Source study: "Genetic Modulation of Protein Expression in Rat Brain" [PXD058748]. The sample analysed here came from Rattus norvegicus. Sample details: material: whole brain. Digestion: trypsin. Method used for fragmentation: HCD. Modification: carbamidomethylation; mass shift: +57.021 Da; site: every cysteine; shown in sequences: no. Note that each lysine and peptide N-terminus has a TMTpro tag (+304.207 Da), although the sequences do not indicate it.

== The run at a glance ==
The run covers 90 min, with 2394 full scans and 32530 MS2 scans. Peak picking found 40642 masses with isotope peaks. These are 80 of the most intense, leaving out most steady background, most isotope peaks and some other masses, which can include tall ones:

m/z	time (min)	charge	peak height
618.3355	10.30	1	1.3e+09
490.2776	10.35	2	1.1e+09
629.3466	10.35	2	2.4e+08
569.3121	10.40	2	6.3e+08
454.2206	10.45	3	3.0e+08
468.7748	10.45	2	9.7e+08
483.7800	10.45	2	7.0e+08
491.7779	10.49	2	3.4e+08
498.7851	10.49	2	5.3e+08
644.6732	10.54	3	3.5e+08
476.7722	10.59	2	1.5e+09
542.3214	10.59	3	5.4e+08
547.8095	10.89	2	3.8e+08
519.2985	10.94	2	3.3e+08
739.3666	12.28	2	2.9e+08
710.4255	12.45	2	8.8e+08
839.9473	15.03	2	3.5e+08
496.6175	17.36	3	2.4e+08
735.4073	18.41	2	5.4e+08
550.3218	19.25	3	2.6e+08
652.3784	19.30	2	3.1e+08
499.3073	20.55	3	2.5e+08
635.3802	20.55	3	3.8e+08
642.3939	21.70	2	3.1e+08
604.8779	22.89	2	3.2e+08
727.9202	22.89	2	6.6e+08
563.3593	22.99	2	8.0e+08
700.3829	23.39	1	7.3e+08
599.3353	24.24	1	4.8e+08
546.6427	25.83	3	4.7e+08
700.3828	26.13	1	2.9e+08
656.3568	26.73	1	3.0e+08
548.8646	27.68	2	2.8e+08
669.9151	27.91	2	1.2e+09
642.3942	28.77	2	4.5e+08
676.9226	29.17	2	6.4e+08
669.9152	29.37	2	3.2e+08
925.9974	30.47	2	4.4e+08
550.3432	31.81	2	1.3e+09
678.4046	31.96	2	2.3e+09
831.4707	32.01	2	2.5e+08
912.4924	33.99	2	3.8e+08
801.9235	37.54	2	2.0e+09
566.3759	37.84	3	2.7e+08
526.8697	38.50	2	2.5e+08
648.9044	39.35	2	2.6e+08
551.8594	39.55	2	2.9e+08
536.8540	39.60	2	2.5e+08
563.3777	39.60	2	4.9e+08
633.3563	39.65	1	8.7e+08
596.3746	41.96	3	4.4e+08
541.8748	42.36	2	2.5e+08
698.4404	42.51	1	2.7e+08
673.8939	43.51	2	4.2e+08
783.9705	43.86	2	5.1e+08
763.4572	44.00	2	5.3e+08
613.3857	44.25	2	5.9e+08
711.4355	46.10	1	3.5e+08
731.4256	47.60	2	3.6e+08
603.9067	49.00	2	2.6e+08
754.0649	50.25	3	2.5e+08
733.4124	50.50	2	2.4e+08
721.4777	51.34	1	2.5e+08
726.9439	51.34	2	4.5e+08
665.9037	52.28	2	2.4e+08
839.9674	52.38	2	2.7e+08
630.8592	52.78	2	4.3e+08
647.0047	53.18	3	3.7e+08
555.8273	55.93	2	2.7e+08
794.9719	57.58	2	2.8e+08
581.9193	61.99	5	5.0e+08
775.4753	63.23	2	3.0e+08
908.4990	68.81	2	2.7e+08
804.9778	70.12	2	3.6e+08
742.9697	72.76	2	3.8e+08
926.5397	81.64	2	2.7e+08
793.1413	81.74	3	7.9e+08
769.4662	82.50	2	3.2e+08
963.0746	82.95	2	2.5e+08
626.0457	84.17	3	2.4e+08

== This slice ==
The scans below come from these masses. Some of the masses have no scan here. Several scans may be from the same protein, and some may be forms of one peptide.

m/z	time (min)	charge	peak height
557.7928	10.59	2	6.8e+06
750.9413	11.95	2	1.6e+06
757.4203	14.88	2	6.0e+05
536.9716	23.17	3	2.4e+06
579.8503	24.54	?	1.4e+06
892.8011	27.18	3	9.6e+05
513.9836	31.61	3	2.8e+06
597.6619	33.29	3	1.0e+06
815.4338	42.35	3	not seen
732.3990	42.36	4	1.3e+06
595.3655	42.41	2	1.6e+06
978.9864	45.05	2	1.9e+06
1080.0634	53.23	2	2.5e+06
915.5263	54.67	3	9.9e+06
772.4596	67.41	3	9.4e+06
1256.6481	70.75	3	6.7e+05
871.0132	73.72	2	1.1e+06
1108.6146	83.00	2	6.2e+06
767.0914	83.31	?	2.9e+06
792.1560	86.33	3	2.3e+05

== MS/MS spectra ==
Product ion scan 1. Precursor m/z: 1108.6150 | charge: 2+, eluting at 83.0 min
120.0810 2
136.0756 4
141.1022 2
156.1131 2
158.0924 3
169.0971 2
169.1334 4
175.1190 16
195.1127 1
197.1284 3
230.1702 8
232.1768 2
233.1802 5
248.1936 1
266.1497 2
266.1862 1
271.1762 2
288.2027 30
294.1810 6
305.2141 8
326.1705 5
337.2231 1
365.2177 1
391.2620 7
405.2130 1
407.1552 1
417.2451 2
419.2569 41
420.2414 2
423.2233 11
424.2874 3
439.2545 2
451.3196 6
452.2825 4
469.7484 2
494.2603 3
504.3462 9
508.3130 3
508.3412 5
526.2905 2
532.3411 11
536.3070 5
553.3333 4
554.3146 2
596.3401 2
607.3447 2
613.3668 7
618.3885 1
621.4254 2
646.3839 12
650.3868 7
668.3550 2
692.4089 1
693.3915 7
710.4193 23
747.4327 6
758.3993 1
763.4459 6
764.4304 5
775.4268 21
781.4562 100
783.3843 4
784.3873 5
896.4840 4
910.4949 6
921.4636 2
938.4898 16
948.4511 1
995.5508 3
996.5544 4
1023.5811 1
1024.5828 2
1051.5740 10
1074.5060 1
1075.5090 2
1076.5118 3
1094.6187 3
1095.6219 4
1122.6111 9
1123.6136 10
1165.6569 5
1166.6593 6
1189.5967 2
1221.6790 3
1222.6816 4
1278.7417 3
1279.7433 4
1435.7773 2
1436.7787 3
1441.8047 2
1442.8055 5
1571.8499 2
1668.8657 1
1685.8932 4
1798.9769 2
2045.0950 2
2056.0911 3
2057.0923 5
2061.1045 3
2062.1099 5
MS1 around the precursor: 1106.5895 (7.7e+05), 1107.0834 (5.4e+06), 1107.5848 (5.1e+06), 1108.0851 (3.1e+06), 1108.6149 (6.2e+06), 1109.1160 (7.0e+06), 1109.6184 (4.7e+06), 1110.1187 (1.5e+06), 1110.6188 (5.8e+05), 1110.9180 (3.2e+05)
Match: NINEYLAVVDAPPVELR
Match probability: 99%
Identified fragments:
| m/z | ion |
|---|---|
| 136.0756 | Imm-Y |
| 141.1022 | int(AP-CO) |
| 158.0924 | y1-NH3 |
| 169.0971 | int(AP) |
| 169.1334 | int(PV-CO) |
| 175.1190 | y1 |
| 195.1127 | int(PP) |
| 197.1284 | int(PV) |
| 266.1497 | int(APP) |
| 271.1762 | y2-NH3 |
| 288.2027 | y2 |
| 294.1810 | int(PPV) |
| 305.2141 | intact tag |
| 326.1705 | int(PVE) |
| 365.2177 | int(APPV) |
| 391.2620 | a1 |
| 407.1552 | int(NEY) |
| 417.2451 | y3 |
| 419.2569 | b1 |
| 423.2233 | int(PPVE) |
| 439.2545 | int(PVEL) |
| 504.3462 | a2 |
| 532.3411 | b2 |
| 536.3070 | int(PPVEL) |
| 596.3401 | y5-NH3 |
| 613.3668 | y5 |
| 618.3885 | a3 |
| 646.3839 | b3 |
| 692.4089 | y6-H2O |
| 693.3915 | y6-NH3 |
| 710.4193 | y6 |
| 747.4327 | a4 |
| 758.3993 | b4-NH3 |
| 763.4459 | y7-H2O |
| 764.4304 | y7-NH3 |
| 775.4268 | b4 |
| 781.4562 | y7 |
| 896.4840 | y8 |
| 910.4949 | a5 |
| 921.4636 | b5-NH3 |
| 938.4898 | b5 |
| 995.5508 | y9 |
| 996.5544 | y9 M+1 |
| 1023.5811 | a6 |
| 1024.5828 | a6 M+1 |
| 1051.5740 | b6 |
| 1094.6187 | y10 |
| 1095.6219 | y10 M+1 |
| 1122.6111 | b7 |
| 1123.6136 | b7 M+1 |
| 1165.6569 | y11 |
| 1166.6593 | y11 M+1 |
| 1221.6790 | b8 |
| 1222.6816 | b8 M+1 |
| 1278.7417 | y12 |
| 1279.7433 | y12 M+1 |
| 1435.7773 | b10 |
| 1436.7787 | b10 M+1 |
| 1441.8047 | y13 |

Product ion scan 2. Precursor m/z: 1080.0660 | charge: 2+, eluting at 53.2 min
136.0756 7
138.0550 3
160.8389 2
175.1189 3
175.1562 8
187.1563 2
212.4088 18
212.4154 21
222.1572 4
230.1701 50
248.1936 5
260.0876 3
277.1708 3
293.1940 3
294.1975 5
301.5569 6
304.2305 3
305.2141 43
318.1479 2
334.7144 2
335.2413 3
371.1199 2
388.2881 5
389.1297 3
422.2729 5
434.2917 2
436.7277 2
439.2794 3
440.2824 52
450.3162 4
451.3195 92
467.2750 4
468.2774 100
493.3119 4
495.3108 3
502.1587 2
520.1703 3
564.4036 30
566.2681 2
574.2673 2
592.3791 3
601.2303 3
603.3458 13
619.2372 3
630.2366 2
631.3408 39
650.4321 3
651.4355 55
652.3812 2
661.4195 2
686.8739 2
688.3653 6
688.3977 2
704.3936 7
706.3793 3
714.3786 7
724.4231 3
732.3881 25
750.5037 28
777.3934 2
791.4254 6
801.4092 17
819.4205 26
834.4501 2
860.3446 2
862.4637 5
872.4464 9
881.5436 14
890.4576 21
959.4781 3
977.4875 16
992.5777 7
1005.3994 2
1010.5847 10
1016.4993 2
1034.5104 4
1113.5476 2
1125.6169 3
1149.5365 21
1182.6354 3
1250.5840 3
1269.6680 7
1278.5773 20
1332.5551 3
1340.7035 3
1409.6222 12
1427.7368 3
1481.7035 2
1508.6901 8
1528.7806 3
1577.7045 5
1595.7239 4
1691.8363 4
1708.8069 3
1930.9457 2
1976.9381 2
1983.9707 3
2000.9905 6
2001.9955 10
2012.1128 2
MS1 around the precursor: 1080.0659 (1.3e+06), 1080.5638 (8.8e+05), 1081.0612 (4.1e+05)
Match: YYTSASGDEMVSLK
Match probability: 99%
Identified fragments:
| m/z | ion |
|---|---|
| 136.0756 | Imm-Y |
| 260.0876 | int(SGD) |
| 305.2141 | intact tag |
| 318.1479 | int(MVS) |
| 389.1297 | int(SGDE) |
| 434.2917 | y1-NH3 |
| 440.2824 | a1 |
| 451.3195 | y1 |
| 468.2774 | b1 |
| 564.4036 | y2 |
| 603.3458 | a2 |
| 631.3408 | b2 |
| 651.4355 | y3 |
| 704.3936 | a3 |
| 714.3786 | y11++ |
| 732.3881 | b3 |
| 750.5037 | y4 |
| 791.4254 | a4 |
| 801.4092 | b4-H2O |
| 819.4205 | b4 |
| 862.4637 | a5 |
| 872.4464 | b5-H2O |
| 881.5436 | y5 |
| 890.4576 | b5 |
| 959.4781 | b6-H2O |
| 977.4875 | b6 |
| 992.5777 | y6-H2O |
| 1010.5847 | y6 |
| 1016.4993 | b7-H2O |
| 1034.5104 | b7 |
| 1125.6169 | y7 |
| 1149.5365 | b8 |
| 1182.6354 | y8 |
| 1250.5840 | a9 |
| 1269.6680 | y9 |
| 1278.5773 | b9 |
| 1340.7035 | y10 |
| 1409.6222 | b10 |
| 1427.7368 | y11 |
| 1508.6901 | b11 |
| 1528.7806 | y12 |
| 1577.7045 | b12-H2O |
| 1595.7239 | b12 |
| 1691.8363 | y13 |
| 1708.8069 | b13 |

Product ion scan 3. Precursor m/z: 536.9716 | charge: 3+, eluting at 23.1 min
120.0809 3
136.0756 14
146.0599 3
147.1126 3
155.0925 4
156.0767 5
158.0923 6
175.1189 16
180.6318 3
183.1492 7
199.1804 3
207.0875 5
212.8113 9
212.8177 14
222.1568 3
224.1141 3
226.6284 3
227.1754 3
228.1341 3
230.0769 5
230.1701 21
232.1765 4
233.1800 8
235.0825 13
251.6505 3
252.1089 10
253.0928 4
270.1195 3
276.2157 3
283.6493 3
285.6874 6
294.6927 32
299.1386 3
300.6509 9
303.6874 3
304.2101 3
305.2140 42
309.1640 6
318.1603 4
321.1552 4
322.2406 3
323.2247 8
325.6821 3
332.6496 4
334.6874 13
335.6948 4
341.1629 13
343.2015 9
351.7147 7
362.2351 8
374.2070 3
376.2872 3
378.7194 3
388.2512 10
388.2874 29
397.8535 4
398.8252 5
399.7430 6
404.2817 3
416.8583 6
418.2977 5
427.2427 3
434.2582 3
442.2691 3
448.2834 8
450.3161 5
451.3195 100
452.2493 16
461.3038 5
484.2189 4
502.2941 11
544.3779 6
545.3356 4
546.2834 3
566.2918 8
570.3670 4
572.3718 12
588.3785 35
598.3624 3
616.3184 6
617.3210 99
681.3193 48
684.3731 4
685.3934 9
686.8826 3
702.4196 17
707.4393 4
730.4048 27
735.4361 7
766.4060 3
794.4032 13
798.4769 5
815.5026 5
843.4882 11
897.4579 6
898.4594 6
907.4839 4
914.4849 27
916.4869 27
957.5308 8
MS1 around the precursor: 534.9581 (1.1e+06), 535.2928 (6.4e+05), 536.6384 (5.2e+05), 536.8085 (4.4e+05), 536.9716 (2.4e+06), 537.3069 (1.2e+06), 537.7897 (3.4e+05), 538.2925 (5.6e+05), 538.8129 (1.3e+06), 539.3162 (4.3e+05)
Match: M(ox)NDILNHK
Match probability: 99%
Identified fragments:
| m/z | ion |
|---|---|
| 294.6927 | y2++ |
| 305.2140 | intact tag |
| 343.2015 | y3-NH3++ |
| 351.7147 | y3++ |
| 399.7430 | y4-NH3++ |
| 451.3195 | y1 |
| 452.2493 | b1 |
| 502.2941 | b2-CH4SO |
| 566.2918 | b2 |
| 570.3670 | y2-H2O |
| 588.3785 | y2 |
| 617.3210 | b3-CH4SO |
| 681.3193 | b3 |
| 685.3934 | y3-NH3 |
| 702.4196 | y3 |
| 730.4048 | b4-CH4SO |
| 766.4060 | a4 |
| 794.4032 | b4 |
| 798.4769 | y4-NH3 |
| 815.5026 | y4 |
| 843.4882 | b5-CH4SO |
| 907.4839 | b5 |
| 957.5308 | b6-CH4SO |

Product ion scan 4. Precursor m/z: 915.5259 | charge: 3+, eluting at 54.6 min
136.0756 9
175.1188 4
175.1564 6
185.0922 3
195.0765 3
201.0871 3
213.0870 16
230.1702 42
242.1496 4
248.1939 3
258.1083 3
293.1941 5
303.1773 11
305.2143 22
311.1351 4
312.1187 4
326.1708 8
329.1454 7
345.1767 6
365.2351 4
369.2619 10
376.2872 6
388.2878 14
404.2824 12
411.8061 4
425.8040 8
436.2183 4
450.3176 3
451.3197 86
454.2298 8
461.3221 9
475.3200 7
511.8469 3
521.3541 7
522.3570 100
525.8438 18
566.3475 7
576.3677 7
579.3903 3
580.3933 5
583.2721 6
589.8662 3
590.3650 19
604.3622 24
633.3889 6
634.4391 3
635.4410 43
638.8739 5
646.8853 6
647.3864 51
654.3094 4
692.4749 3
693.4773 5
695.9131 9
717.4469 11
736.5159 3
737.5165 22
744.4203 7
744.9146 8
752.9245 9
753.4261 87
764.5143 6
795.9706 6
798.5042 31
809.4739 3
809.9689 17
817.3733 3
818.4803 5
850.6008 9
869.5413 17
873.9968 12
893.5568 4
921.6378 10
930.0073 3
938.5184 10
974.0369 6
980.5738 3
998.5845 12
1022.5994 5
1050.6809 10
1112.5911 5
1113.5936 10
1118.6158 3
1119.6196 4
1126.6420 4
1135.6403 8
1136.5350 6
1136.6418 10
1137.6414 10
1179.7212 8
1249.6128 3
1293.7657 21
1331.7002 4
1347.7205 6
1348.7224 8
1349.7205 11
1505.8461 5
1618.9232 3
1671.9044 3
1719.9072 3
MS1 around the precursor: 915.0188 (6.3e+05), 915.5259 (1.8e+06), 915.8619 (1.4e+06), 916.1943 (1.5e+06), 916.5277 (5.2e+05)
Match: KLAEENPDLQEAYIAK
Match probability: 99%
Identified fragments:
| m/z | ion |
|---|---|
| 136.0756 | Imm-Y |
| 185.0922 | int(PD-CO) |
| 201.0871 | int(AE) |
| 213.0870 | int(PD) |
| 242.1496 | int(LQ) |
| 258.1083 | int(QE) |
| 305.2143 | intact tag |
| 311.1351 | int(QEA-H2O) |
| 326.1708 | int(PDL) |
| 329.1454 | int(QEA) |
| 369.2619 | b1++ |
| 425.8040 | b2++ |
| 451.3197 | y1 |
| 454.2298 | int(PDLQ) |
| 461.3221 | b3++ |
| 522.3570 | y2 |
| 525.8438 | b4++ |
| 583.2721 | int(PDLQE) |
| 590.3650 | b5++ |
| 635.4410 | y3 |
| 638.8739 | b6-NH3++ |
| 647.3864 | b6++ |
| 654.3094 | int(PDLQEA) |
| 695.9131 | b7++ |
| 737.5165 | b1 |
| 744.4203 | b8-H2O++ |
| 744.9146 | b8-NH3++ |
| 753.4261 | b8++ |
| 798.5042 | y4 |
| 809.9689 | b9++ |
| 850.6008 | b2 |
| 869.5413 | y5 |
| 873.9968 | b10++ |
| 921.6378 | b3 |
| 930.0073 | b11-NH3++ |
| 938.5184 | b11++ |
| 974.0369 | b12++ |
| 980.5738 | y6-H2O |
| 998.5845 | y6 |
| 1050.6809 | b4 |
| 1126.6420 | y7 |
| 1179.7212 | b5 |
| 1293.7657 | b6 |
| 1505.8461 | b8 |
| 1618.9232 | b9 |

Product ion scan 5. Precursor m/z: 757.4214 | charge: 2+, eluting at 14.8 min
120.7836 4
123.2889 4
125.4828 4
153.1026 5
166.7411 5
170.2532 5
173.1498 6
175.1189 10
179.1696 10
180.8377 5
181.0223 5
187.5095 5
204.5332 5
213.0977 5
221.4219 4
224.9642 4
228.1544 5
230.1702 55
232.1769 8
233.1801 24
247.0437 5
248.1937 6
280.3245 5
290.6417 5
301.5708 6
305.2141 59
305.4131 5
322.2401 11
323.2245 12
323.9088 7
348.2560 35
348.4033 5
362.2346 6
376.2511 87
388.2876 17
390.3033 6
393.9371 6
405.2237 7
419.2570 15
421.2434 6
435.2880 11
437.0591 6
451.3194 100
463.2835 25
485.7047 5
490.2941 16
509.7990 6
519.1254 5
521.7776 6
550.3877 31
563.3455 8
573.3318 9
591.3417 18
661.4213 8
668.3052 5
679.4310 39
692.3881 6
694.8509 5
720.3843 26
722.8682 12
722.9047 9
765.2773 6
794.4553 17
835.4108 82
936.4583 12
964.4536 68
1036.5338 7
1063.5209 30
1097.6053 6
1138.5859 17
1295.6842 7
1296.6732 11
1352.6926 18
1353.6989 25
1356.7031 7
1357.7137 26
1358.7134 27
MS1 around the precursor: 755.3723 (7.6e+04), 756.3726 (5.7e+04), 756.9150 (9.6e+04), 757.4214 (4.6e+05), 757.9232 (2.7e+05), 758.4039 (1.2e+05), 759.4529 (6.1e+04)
Match: ASQEDEVK
Match probability: 99%
Identified fragments:
| m/z | ion |
|---|---|
| 305.2141 | intact tag |
| 348.2560 | a1 |
| 376.2511 | b1 |
| 435.2880 | a2 |
| 451.3194 | y1 |
| 463.2835 | b2 |
| 550.3877 | y2 |
| 563.3455 | a3 |
| 573.3318 | b3-H2O |
| 591.3417 | b3 |
| 661.4213 | y3-H2O |
| 679.4310 | y3 |
| 692.3881 | a4 |
| 720.3843 | b4 |
| 794.4553 | y4 |
| 835.4108 | b5 |
| 936.4583 | a6 |
| 964.4536 | b6 |
| 1063.5209 | b7 |
| 1138.5859 | y7 |

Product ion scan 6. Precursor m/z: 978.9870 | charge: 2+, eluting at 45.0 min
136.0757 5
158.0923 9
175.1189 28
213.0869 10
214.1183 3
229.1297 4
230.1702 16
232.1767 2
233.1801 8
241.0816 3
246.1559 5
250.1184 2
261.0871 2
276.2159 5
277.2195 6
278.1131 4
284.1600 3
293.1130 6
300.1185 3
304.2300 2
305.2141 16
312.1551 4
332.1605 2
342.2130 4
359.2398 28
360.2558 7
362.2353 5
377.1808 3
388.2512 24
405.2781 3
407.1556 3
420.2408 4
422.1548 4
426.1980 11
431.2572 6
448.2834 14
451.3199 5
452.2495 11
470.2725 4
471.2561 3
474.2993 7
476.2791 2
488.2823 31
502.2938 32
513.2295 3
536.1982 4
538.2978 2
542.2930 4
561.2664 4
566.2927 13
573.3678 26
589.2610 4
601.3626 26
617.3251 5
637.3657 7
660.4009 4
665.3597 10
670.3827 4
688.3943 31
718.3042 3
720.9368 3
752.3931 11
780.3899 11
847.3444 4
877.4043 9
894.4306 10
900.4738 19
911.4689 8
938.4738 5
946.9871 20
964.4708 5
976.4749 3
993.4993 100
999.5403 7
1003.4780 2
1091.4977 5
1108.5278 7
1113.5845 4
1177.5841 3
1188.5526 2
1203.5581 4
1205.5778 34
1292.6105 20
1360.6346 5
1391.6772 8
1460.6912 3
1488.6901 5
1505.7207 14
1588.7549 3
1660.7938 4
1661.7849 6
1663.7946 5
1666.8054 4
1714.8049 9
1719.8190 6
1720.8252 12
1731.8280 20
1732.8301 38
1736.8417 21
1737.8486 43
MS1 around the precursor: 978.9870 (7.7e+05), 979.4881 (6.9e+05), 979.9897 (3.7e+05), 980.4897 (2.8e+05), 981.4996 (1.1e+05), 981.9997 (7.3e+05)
Match: M(ox)NVSPDVNYEELAR
Match probability: 99%
Identified fragments:
| m/z | ion |
|---|---|
| 136.0757 | Imm-Y |
| 158.0923 | y1-NH3 |
| 175.1189 | y1 |
| 213.0869 | int(PD) |
| 214.1183 | int(NV) |
| 229.1297 | y2-NH3 |
| 246.1559 | y2 |
| 250.1184 | int(NY-CO) |
| 278.1131 | int(NY) |
| 284.1600 | int(VSP) |
| 293.1130 | int(YE) |
| 300.1185 | int(SPD) |
| 305.2141 | intact tag |
| 312.1551 | int(PDV) |
| 342.2130 | y3-NH3 |
| 359.2398 | y3 |
| 377.1808 | int(VNY) |
| 407.1556 | int(NYE) |
| 422.1548 | int(YEE) |
| 426.1980 | int(PDVN) |
| 452.2495 | b1 |
| 470.2725 | y4-H2O |
| 471.2561 | y4-NH3 |
| 488.2823 | y4 |
| 502.2938 | b2-CH4SO |
| 536.1982 | int(NYEE) |
| 538.2978 | a2 |
| 566.2927 | b2 |
| 589.2610 | int(PDVNY) |
| 601.3626 | b3-CH4SO |
| 617.3251 | y5 |
| 637.3657 | a3 |
| 665.3597 | b3 |
| 688.3943 | b4-CH4SO |
| 718.3042 | int(PDVNYE) |
| 752.3931 | b4 |
| 780.3899 | y6 |
| 877.4043 | y7-NH3 |
| 894.4306 | y7 |
| 900.4738 | b6-CH4SO |
| 946.9871 | p-CH4SO++ |
| 964.4708 | b6 |
| 976.4749 | y8-NH3 |
| 993.4993 | y8 |
| 999.5403 | b7-CH4SO |
| 1091.4977 | y9-NH3 |
| 1108.5278 | y9 |
| 1113.5845 | b8-CH4SO |
| 1177.5841 | b8 |
| 1188.5526 | y10-NH3 |
| 1205.5778 | y10 |
| 1292.6105 | y11 |
| 1391.6772 | y12 |
| 1488.6901 | y13-NH3 |
| 1505.7207 | y13 |

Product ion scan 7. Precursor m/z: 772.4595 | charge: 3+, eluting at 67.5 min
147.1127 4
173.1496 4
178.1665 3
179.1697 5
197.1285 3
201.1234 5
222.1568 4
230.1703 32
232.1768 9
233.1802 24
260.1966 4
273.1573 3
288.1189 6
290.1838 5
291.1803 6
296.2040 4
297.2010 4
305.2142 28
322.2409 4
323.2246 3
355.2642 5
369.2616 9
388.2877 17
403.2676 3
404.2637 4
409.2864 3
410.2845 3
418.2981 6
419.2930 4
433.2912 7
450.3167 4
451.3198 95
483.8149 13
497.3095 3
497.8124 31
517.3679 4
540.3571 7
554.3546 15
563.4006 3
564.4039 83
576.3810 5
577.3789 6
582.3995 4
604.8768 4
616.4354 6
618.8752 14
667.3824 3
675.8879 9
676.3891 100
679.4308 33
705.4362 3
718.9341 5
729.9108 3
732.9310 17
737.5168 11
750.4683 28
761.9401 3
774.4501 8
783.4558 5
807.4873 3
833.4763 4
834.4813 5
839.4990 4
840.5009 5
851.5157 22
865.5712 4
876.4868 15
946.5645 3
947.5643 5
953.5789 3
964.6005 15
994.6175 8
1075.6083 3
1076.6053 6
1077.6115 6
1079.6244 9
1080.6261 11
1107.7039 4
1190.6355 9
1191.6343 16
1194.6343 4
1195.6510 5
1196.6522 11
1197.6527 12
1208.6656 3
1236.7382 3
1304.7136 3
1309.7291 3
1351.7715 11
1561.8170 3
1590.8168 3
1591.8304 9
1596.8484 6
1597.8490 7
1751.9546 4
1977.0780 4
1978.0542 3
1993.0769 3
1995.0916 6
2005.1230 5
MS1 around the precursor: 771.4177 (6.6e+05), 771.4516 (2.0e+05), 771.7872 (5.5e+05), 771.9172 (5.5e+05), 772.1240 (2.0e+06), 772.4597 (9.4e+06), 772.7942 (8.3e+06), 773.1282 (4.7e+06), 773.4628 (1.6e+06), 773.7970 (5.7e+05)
Match: KGVVDEQASSAALK
Match probability: 90%
Identified fragments:
| m/z | ion |
|---|---|
| 305.2142 | intact tag |
| 369.2616 | b1++ |
| 451.3198 | y1 |
| 554.3546 | b5++ |
| 564.4039 | y2 |
| 618.8752 | b6++ |
| 737.5168 | b1 |
| 761.9401 | b9++ |
| 876.4868 | b12++ |
| 1107.7039 | b5 |
| 1236.7382 | b6 |

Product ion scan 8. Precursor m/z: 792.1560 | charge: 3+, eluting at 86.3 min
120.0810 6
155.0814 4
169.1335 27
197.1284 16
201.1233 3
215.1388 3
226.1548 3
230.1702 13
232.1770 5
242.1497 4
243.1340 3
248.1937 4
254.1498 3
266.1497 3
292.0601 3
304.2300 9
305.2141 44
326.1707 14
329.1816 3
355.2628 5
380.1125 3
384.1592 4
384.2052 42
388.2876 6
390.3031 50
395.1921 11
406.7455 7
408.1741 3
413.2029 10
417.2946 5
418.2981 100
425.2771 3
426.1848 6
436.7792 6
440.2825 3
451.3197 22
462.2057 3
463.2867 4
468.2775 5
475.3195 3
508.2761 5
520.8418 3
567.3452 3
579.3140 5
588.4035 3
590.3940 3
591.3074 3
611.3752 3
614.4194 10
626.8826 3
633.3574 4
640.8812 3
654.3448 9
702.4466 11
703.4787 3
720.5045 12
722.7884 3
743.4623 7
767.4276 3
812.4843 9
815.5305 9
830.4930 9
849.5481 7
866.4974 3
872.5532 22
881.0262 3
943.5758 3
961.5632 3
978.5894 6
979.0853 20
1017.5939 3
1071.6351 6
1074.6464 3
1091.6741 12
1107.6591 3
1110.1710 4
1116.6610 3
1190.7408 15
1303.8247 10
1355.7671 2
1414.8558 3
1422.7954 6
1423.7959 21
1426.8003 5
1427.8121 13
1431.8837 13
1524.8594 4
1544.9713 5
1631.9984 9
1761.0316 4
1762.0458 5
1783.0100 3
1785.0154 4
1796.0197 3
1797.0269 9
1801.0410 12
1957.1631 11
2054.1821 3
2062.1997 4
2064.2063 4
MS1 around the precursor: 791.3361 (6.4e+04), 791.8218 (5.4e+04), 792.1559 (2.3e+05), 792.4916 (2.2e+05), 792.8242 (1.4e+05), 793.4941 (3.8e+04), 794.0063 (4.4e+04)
Match: LPVESIQIVLEELRK
Match probability: 99%
Identified fragments:
| m/z | ion |
|---|---|
| 169.1335 | int(PV-CO) |
| 197.1284 | int(PV) |
| 201.1233 | int(SI) |
| 215.1388 | int(LE-CO) |
| 242.1497 | int(IQ) |
| 243.1340 | int(LE) |
| 305.2141 | intact tag |
| 326.1707 | int(PVE) |
| 329.1816 | int(SIQ) |
| 390.3031 | a1 |
| 413.2029 | int(PVES) |
| 418.2981 | b1 |
| 425.2771 | y4++ |
| 451.3197 | y1 |
| 590.3940 | y2-NH3 |
| 614.4194 | b3 |
| 654.3448 | int(PVESIQ) |
| 703.4787 | y3-NH3 |
| 720.5045 | y3 |
| 743.4623 | b4 |
| 812.4843 | b5-H2O |
| 830.4930 | b5 |
| 849.5481 | y4 |
| 881.0262 | y12++ |
| 943.5758 | b6 |
| 961.5632 | y5-NH3 |
| 978.5894 | y5 |
| 979.0853 | y14++ |
| 1071.6351 | b7 |
| 1074.6464 | y6-NH3 |
| 1091.6741 | y6 |
| 1190.7408 | y7 |
| 1303.8247 | y8 |
| 1414.8558 | y9-NH3 |
| 1431.8837 | y9 |
| 1544.9713 | y10 |
| 1631.9984 | y11 |
| 1761.0316 | y12 |
| 1762.0458 | y12 M+1 |
| 1957.1631 | y14 |

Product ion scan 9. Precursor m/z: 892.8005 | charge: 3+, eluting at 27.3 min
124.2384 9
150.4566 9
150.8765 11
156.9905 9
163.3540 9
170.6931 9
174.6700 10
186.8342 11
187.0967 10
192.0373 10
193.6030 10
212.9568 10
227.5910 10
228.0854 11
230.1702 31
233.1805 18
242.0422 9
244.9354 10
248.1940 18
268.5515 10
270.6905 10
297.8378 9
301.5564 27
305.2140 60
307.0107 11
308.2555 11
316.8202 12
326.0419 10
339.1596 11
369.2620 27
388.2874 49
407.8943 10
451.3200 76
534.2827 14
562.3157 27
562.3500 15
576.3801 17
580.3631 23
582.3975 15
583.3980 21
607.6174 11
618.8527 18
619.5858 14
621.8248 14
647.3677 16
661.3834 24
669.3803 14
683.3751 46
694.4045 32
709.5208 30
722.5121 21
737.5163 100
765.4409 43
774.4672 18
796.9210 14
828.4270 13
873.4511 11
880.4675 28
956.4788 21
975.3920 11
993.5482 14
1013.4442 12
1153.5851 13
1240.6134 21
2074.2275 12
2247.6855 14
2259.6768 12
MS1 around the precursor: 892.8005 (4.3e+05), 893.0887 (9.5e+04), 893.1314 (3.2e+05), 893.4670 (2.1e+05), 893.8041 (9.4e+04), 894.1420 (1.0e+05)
Match: KPCQNEASCIDANEK
Match probability: 99%
Identified fragments:
| m/z | ion |
|---|---|
| 305.2140 | intact tag |
| 369.2620 | b1++ |
| 451.3200 | y1 |
| 562.3500 | y2-H2O |
| 580.3631 | y2 |
| 618.8527 | b5++ |
| 683.3751 | b6++ |
| 694.4045 | y3 |
| 709.5208 | a1 |
| 737.5163 | b1 |
| 765.4409 | y4 |
| 880.4675 | y5 |
| 956.4788 | b11++ |
| 993.5482 | y6 |
| 1153.5851 | y7 |
| 1240.6134 | y8 |

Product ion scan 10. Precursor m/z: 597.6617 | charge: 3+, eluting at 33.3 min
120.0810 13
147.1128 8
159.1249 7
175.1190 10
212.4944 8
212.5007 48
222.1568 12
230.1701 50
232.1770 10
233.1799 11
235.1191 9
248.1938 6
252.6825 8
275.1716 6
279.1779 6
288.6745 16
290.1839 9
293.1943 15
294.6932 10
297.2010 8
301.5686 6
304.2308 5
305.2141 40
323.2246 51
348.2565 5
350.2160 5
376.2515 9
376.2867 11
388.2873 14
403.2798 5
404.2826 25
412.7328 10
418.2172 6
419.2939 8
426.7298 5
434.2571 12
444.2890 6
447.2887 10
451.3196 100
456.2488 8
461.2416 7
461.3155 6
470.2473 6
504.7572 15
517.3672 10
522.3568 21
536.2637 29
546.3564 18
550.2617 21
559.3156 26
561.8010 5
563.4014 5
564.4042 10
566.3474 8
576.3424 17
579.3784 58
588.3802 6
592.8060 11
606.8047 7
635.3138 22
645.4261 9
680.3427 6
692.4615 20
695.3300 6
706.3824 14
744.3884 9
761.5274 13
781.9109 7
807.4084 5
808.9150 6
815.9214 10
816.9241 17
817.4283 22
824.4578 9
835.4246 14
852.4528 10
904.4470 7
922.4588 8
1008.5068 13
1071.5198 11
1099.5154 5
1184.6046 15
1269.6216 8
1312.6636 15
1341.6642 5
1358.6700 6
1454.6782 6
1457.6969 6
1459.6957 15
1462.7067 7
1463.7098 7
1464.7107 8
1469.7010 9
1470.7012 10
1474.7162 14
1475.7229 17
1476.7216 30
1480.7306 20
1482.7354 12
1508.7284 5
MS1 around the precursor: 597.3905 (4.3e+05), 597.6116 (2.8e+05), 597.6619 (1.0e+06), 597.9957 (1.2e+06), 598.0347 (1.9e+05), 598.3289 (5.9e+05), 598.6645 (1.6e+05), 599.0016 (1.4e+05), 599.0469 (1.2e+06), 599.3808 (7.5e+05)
Match: RDFESCLGAK
Match probability: 99%
Identified fragments:
| m/z | ion |
|---|---|
| 120.0810 | Imm-F |
| 288.6745 | b2++ |
| 305.2141 | intact tag |
| 418.2172 | b4-NH3++ |
| 426.7298 | b4++ |
| 451.3196 | y1 |
| 461.2416 | b5-H2O++ |
| 461.3155 | b1 |
| 470.2473 | b5++ |
| 522.3568 | y2 |
| 550.2617 | b6++ |
| 559.3156 | b2-NH3 |
| 576.3424 | b2 |
| 579.3784 | y3 |
| 606.8047 | b7++ |
| 635.3138 | b8++ |
| 692.4615 | y4 |
| 706.3824 | b3-NH3 |
| 824.4578 | a4 |
| 835.4246 | b4-NH3 |
| 852.4528 | b4 |
| 922.4588 | b5-NH3 |
| 1071.5198 | a6 |
| 1099.5154 | b6 |
| 1269.6216 | b8 |
| 1312.6636 | y9-H2O |

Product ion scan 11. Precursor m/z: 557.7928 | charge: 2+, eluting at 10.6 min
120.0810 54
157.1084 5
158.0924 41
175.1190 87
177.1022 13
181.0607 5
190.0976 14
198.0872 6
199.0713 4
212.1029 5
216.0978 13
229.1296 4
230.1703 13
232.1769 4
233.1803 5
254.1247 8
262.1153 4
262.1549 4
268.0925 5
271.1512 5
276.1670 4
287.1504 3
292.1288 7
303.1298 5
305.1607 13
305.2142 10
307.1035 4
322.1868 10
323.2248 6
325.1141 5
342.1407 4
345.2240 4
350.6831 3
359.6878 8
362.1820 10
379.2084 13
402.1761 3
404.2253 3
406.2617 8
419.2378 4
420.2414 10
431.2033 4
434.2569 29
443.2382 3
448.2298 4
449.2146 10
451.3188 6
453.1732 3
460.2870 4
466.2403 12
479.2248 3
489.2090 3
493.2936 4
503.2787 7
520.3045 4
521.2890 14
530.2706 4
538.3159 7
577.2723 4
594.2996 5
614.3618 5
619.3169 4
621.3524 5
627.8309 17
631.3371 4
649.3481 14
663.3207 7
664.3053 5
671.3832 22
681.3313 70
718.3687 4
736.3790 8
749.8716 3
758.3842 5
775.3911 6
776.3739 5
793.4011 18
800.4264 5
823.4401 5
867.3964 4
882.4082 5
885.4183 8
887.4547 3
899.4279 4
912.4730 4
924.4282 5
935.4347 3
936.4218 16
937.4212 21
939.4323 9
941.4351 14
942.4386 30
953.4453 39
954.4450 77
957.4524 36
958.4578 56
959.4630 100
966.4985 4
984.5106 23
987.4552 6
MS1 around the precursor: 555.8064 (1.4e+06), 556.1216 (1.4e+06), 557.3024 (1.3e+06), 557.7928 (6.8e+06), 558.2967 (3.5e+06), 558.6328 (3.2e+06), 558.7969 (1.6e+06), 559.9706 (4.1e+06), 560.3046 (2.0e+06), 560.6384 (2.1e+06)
Match: ESQSGFR
Match probability: 99%
Identified fragments:
| m/z | ion |
|---|---|
| 120.0810 | Imm-F |
| 157.1084 | y1-H2O |
| 158.0924 | y1-NH3 |
| 175.1190 | y1 |
| 292.1288 | int(SGF) |
| 303.1298 | int(SQS) |
| 305.1607 | y2-NH3 |
| 305.2142 | intact tag |
| 322.1868 | y2 |
| 362.1820 | y3-NH3 |
| 379.2084 | y3 |
| 406.2617 | a1 |
| 434.2569 | b1 |
| 448.2298 | y4-H2O |
| 449.2146 | y4-NH3 |
| 466.2403 | y4 |
| 493.2936 | a2 |
| 503.2787 | b2-H2O |
| 521.2890 | b2 |
| 577.2723 | y5-NH3 |
| 594.2996 | y5 |
| 621.3524 | a3 |
| 631.3371 | b3-H2O |
| 649.3481 | b3 |
| 663.3207 | y6-H2O |
| 664.3053 | y6-NH3 |
| 681.3313 | y6 |
| 718.3687 | b4-H2O |
| 736.3790 | b4 |
| 775.3911 | b5-H2O |
| 776.3739 | b5-NH3 |
| 793.4011 | b5 |

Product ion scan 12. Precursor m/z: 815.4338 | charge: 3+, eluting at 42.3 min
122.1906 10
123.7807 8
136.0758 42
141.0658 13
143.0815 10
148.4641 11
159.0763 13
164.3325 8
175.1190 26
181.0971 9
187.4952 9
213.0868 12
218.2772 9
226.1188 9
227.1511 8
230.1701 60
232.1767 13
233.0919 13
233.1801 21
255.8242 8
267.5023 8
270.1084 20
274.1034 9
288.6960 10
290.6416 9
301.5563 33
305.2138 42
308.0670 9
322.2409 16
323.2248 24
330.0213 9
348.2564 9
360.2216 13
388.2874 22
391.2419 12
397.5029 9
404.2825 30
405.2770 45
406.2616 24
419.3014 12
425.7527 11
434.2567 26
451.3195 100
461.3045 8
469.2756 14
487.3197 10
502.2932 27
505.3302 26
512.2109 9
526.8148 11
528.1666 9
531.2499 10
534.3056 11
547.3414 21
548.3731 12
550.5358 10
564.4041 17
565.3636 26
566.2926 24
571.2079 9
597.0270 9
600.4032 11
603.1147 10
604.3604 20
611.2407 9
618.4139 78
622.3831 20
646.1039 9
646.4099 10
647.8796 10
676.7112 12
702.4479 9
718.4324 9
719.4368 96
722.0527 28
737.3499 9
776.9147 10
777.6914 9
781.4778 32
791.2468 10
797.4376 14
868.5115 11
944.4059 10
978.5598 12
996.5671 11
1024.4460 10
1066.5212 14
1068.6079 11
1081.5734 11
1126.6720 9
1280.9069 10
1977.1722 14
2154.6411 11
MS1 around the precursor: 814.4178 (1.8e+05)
Match: VTIYSQAADGTEGQPGNK
Match probability: 99%
Identified fragments:
| m/z | ion |
|---|---|
| 136.0758 | Imm-Y |
| 274.1034 | int(DGT) |
| 305.2138 | intact tag |
| 360.2216 | y4++ |
| 404.2825 | b1 |
| 451.3195 | y1 |
| 487.3197 | b2-H2O |
| 505.3302 | b2 |
| 565.3636 | y2 |
| 600.4032 | b3-H2O |
| 618.4139 | b3 |
| 622.3831 | y3 |
| 719.4368 | y4 |
| 781.4778 | b4 |
| 868.5115 | b5 |
| 978.5598 | b6-H2O |
| 996.5671 | b6 |

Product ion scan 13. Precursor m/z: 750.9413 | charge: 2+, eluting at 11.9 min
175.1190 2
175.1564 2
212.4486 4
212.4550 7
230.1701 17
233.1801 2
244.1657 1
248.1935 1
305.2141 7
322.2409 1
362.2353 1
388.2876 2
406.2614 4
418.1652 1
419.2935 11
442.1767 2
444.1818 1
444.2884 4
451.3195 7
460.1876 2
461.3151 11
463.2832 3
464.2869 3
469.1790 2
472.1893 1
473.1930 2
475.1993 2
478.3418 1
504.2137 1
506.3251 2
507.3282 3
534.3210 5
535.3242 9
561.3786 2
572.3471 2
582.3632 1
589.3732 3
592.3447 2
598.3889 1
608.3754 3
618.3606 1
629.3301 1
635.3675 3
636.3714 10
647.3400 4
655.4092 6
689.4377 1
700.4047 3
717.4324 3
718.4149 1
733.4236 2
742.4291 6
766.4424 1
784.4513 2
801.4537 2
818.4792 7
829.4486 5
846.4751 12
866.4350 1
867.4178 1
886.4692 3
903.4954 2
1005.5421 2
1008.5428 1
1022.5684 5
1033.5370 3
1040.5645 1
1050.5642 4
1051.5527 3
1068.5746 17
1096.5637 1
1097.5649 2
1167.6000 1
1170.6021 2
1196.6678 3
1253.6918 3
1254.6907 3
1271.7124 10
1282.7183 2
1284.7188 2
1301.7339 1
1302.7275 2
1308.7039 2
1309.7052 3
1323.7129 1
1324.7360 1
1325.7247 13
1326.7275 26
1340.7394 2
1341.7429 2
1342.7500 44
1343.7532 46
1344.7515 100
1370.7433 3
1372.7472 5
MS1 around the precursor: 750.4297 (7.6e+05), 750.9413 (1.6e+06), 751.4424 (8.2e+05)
Match: RQQEGFK
Match probability: 99%
Identified fragments:
| m/z | ion |
|---|---|
| 305.2141 | intact tag |
| 451.3195 | y1 |
| 461.3151 | b1 |
| 561.3786 | a2 |
| 572.3471 | b2-NH3 |
| 589.3732 | b2 |
| 598.3889 | y2 |
| 655.4092 | y3 |
| 689.4377 | a3 |
| 700.4047 | b3-NH3 |
| 717.4324 | b3 |
| 742.4291 | p-NH3++ |
| 766.4424 | y4-H2O |
| 784.4513 | y4 |
| 818.4792 | a4 |
| 829.4486 | b4-NH3 |
| 846.4751 | b4 |
| 886.4692 | b5-NH3 |
| 903.4954 | b5 |
| 1022.5684 | a6 |
| 1033.5370 | b6-NH3 |
| 1040.5645 | y6 |
| 1050.5642 | b6 |

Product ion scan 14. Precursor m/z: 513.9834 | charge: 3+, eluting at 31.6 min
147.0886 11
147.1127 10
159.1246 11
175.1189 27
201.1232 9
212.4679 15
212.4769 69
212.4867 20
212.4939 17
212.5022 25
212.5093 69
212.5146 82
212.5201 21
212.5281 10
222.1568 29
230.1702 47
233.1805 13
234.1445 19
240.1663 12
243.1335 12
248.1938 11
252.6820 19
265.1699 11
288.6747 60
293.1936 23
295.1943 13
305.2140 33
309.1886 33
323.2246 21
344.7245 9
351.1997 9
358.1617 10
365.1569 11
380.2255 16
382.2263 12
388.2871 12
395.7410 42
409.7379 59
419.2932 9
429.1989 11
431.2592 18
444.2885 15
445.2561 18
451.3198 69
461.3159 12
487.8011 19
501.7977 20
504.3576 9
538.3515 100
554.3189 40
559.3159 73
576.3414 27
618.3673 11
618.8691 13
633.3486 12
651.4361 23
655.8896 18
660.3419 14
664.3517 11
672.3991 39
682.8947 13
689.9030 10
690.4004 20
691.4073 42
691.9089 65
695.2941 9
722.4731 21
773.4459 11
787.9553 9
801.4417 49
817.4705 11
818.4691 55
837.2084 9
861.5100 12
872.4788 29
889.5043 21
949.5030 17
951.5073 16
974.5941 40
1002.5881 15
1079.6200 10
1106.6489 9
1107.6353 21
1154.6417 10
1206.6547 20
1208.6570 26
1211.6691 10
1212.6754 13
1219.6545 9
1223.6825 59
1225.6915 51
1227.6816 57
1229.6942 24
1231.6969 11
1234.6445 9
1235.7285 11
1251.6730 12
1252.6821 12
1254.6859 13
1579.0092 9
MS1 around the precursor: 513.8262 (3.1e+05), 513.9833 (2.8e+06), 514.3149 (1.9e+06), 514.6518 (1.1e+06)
Match: RDLEALSK
Match probability: 99%
Identified fragments:
| m/z | ion |
|---|---|
| 288.6747 | b2++ |
| 305.2140 | intact tag |
| 358.1617 | int(DLE) |
| 409.7379 | b4++ |
| 429.1989 | int(DLEA) |
| 445.2561 | b5++ |
| 451.3198 | y1 |
| 461.3159 | b1 |
| 501.7977 | b6++ |
| 538.3515 | y2 |
| 559.3159 | b2-NH3 |
| 576.3414 | b2 |
| 651.4361 | y3 |
| 672.3991 | b3-NH3 |
| 722.4731 | y4 |
| 801.4417 | b4-NH3 |
| 818.4691 | b4 |
| 861.5100 | a5 |
| 872.4788 | b5-NH3 |
| 889.5043 | b5 |
| 974.5941 | a6 |
| 1002.5881 | b6 |
| 1079.6200 | y7 |

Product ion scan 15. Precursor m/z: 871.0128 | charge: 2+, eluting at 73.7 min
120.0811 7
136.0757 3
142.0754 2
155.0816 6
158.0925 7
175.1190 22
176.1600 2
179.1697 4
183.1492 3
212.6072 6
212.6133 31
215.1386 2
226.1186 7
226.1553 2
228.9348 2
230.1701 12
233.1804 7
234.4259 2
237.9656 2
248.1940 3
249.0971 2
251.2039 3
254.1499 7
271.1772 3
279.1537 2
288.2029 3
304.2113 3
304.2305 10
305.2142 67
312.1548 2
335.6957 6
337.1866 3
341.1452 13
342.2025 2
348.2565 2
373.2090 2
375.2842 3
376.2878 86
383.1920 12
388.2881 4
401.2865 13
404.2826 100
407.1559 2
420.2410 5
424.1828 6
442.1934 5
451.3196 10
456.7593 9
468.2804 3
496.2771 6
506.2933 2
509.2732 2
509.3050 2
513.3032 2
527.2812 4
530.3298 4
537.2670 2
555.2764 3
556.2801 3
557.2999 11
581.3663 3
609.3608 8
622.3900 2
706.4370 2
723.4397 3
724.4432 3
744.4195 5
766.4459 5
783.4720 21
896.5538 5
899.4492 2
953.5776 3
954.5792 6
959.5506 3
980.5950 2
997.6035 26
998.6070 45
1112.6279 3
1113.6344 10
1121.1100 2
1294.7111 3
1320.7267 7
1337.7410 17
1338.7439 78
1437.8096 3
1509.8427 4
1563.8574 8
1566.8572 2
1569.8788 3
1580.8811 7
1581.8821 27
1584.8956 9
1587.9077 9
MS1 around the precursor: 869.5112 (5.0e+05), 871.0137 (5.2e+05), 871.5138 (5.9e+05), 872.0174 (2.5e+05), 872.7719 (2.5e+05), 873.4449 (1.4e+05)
Match: VPQDTLPGVELLR
Match probability: 99%
Identified fragments:
| m/z | ion |
|---|---|
| 158.0925 | y1-NH3 |
| 175.1190 | y1 |
| 254.1499 | int(PGV) |
| 271.1772 | y2-NH3 |
| 288.2029 | y2 |
| 305.2142 | intact tag |
| 341.1452 | int(PQD) |
| 342.2025 | int(VEL) |
| 376.2878 | a1 |
| 383.1920 | int(PGVE) |
| 401.2865 | y3 |
| 404.2826 | b1 |
| 442.1934 | int(PQDT) |
| 496.2771 | int(PGVEL) |
| 513.3032 | y4-NH3 |
| 530.3298 | y4 |
| 555.2764 | int(PQDTL) |
| 609.3608 | int(PGVELL) |
| 744.4195 | b4 |
| 766.4459 | y7-NH3 |
| 783.4720 | y7 |
| 896.5538 | y8 |
| 997.6035 | y9 |
| 1112.6279 | b8 |
| 1320.7267 | y12-NH3 |
| 1337.7410 | y12 |

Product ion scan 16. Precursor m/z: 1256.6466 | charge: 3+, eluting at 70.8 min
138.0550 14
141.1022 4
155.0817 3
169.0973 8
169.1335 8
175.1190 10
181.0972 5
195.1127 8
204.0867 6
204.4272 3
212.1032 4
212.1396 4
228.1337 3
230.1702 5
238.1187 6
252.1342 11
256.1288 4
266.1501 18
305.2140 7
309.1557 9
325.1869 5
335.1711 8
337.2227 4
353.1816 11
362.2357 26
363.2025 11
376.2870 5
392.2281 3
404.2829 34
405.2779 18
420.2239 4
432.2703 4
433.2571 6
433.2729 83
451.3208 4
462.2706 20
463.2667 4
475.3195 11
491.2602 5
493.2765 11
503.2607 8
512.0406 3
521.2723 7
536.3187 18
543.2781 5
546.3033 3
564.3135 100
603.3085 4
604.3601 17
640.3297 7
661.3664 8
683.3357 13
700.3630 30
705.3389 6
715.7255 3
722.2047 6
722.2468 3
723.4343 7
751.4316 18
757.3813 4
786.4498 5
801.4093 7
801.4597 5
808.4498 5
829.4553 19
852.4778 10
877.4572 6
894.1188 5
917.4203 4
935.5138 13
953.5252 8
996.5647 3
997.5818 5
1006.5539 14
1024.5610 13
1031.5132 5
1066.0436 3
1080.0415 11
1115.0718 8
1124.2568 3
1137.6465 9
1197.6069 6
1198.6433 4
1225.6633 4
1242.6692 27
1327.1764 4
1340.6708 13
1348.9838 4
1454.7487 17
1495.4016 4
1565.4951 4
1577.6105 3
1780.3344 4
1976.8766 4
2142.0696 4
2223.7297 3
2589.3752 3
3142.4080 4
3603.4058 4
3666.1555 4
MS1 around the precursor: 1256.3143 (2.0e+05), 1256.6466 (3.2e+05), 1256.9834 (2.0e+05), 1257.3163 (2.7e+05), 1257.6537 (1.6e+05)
Match: GAMPPAPVPPGTPAPPGPAAM(ox)MPDGTLGLTPPTTER
Match probability: 45%
Lower-ranked matches: GAMPPAPVPPGTPAPPGPAAMM(ox)PDGTLGLTPPTTER (45%)
Identified fragments (top candidate):
| m/z | ion |
|---|---|
| 141.1022 | int(PA-CO) |
| 155.0817 | int(PG) |
| 169.0973 | int(PA) |
| 175.1190 | y1 |
| 195.1127 | int(PP) |
| 238.1187 | int(PGT-H2O) |
| 252.1342 | int(PPG) |
| 256.1288 | int(PGT) |
| 266.1501 | int(PPA) |
| 305.2140 | intact tag |
| 353.1816 | int(PPGT) |
| 362.2357 | b1 |
| 363.2025 | int(PPAP) |
| 405.2779 | a2 |
| 420.2239 | int(PAPPG) |
| 433.2729 | b2 |
| 462.2706 | int(PPAPV) |
| 491.2602 | int(PPGPAA) |
| 521.2723 | int(PPGTPA) |
| 536.3187 | a3 |
| 546.3033 | b3-H2O |
| 564.3135 | b3 |
| 603.3085 | y5 |
| 661.3664 | b4 |
| 683.3357 | y6-NH3 |
| 700.3630 | y6 |
| 801.4093 | y7 |
| 801.4597 | a6 |
| 829.4553 | b6 |
| 1242.6692 | y12 |
| 1340.6708 | y13-NH3 |
| 1454.7487 | y14 |

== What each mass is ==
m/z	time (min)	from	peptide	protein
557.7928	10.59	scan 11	ESQSGFR	Hectd4
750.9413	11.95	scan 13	RQQEGFK	Nono (or a close relative)
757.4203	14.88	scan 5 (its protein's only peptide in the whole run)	ASQEDEVK	Rnf20 (rests on one peptide)
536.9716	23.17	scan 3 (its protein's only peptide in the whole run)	M(ox)NDILNHK	Blmh (rests on one peptide)
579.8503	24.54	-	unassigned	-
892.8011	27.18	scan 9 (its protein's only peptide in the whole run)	KPCQNEASCIDANEK	Dner (rests on one peptide)
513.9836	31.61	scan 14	RDLEALSK	Dst
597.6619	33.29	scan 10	RDFESCLGAK	Aco1
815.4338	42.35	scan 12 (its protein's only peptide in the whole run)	VTIYSQAADGTEGQPGNK	Ptprj (rests on one peptide)
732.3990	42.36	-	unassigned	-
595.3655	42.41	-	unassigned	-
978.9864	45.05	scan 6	M(ox)NVSPDVNYEELAR	Psmc3
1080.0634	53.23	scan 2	YYTSASGDEMVSLK	Hsp90aa1
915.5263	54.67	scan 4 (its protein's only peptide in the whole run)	KLAEENPDLQEAYIAK	Gdap1 (rests on one peptide)
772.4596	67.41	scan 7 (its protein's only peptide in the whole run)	KGVVDEQASSAALK	Ppp1r21 (rests on one peptide)
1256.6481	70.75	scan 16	GAMPPAPVPPGTPAPPGPAAM(ox)MPDGTLGLTPPTTER (site uncertain)	Nono
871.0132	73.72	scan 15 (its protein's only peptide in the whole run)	VPQDTLPGVELLR	Fat2 (rests on one peptide)
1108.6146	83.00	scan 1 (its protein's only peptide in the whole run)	NINEYLAVVDAPPVELR	Foxred1 (rests on one peptide)
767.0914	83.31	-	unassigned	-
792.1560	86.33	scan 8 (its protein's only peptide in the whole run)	LPVESIQIVLEELRK	Vps25 (rests on one peptide)

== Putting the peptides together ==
- Scans 13 and 16: 2 peptides of Non-POU domain-containing octamer-binding protein (Nono, Q5FVM4). These scans cover residues 370-376 and 404-439 of its 476 residues. 1 of the peptides could also come from a close relative.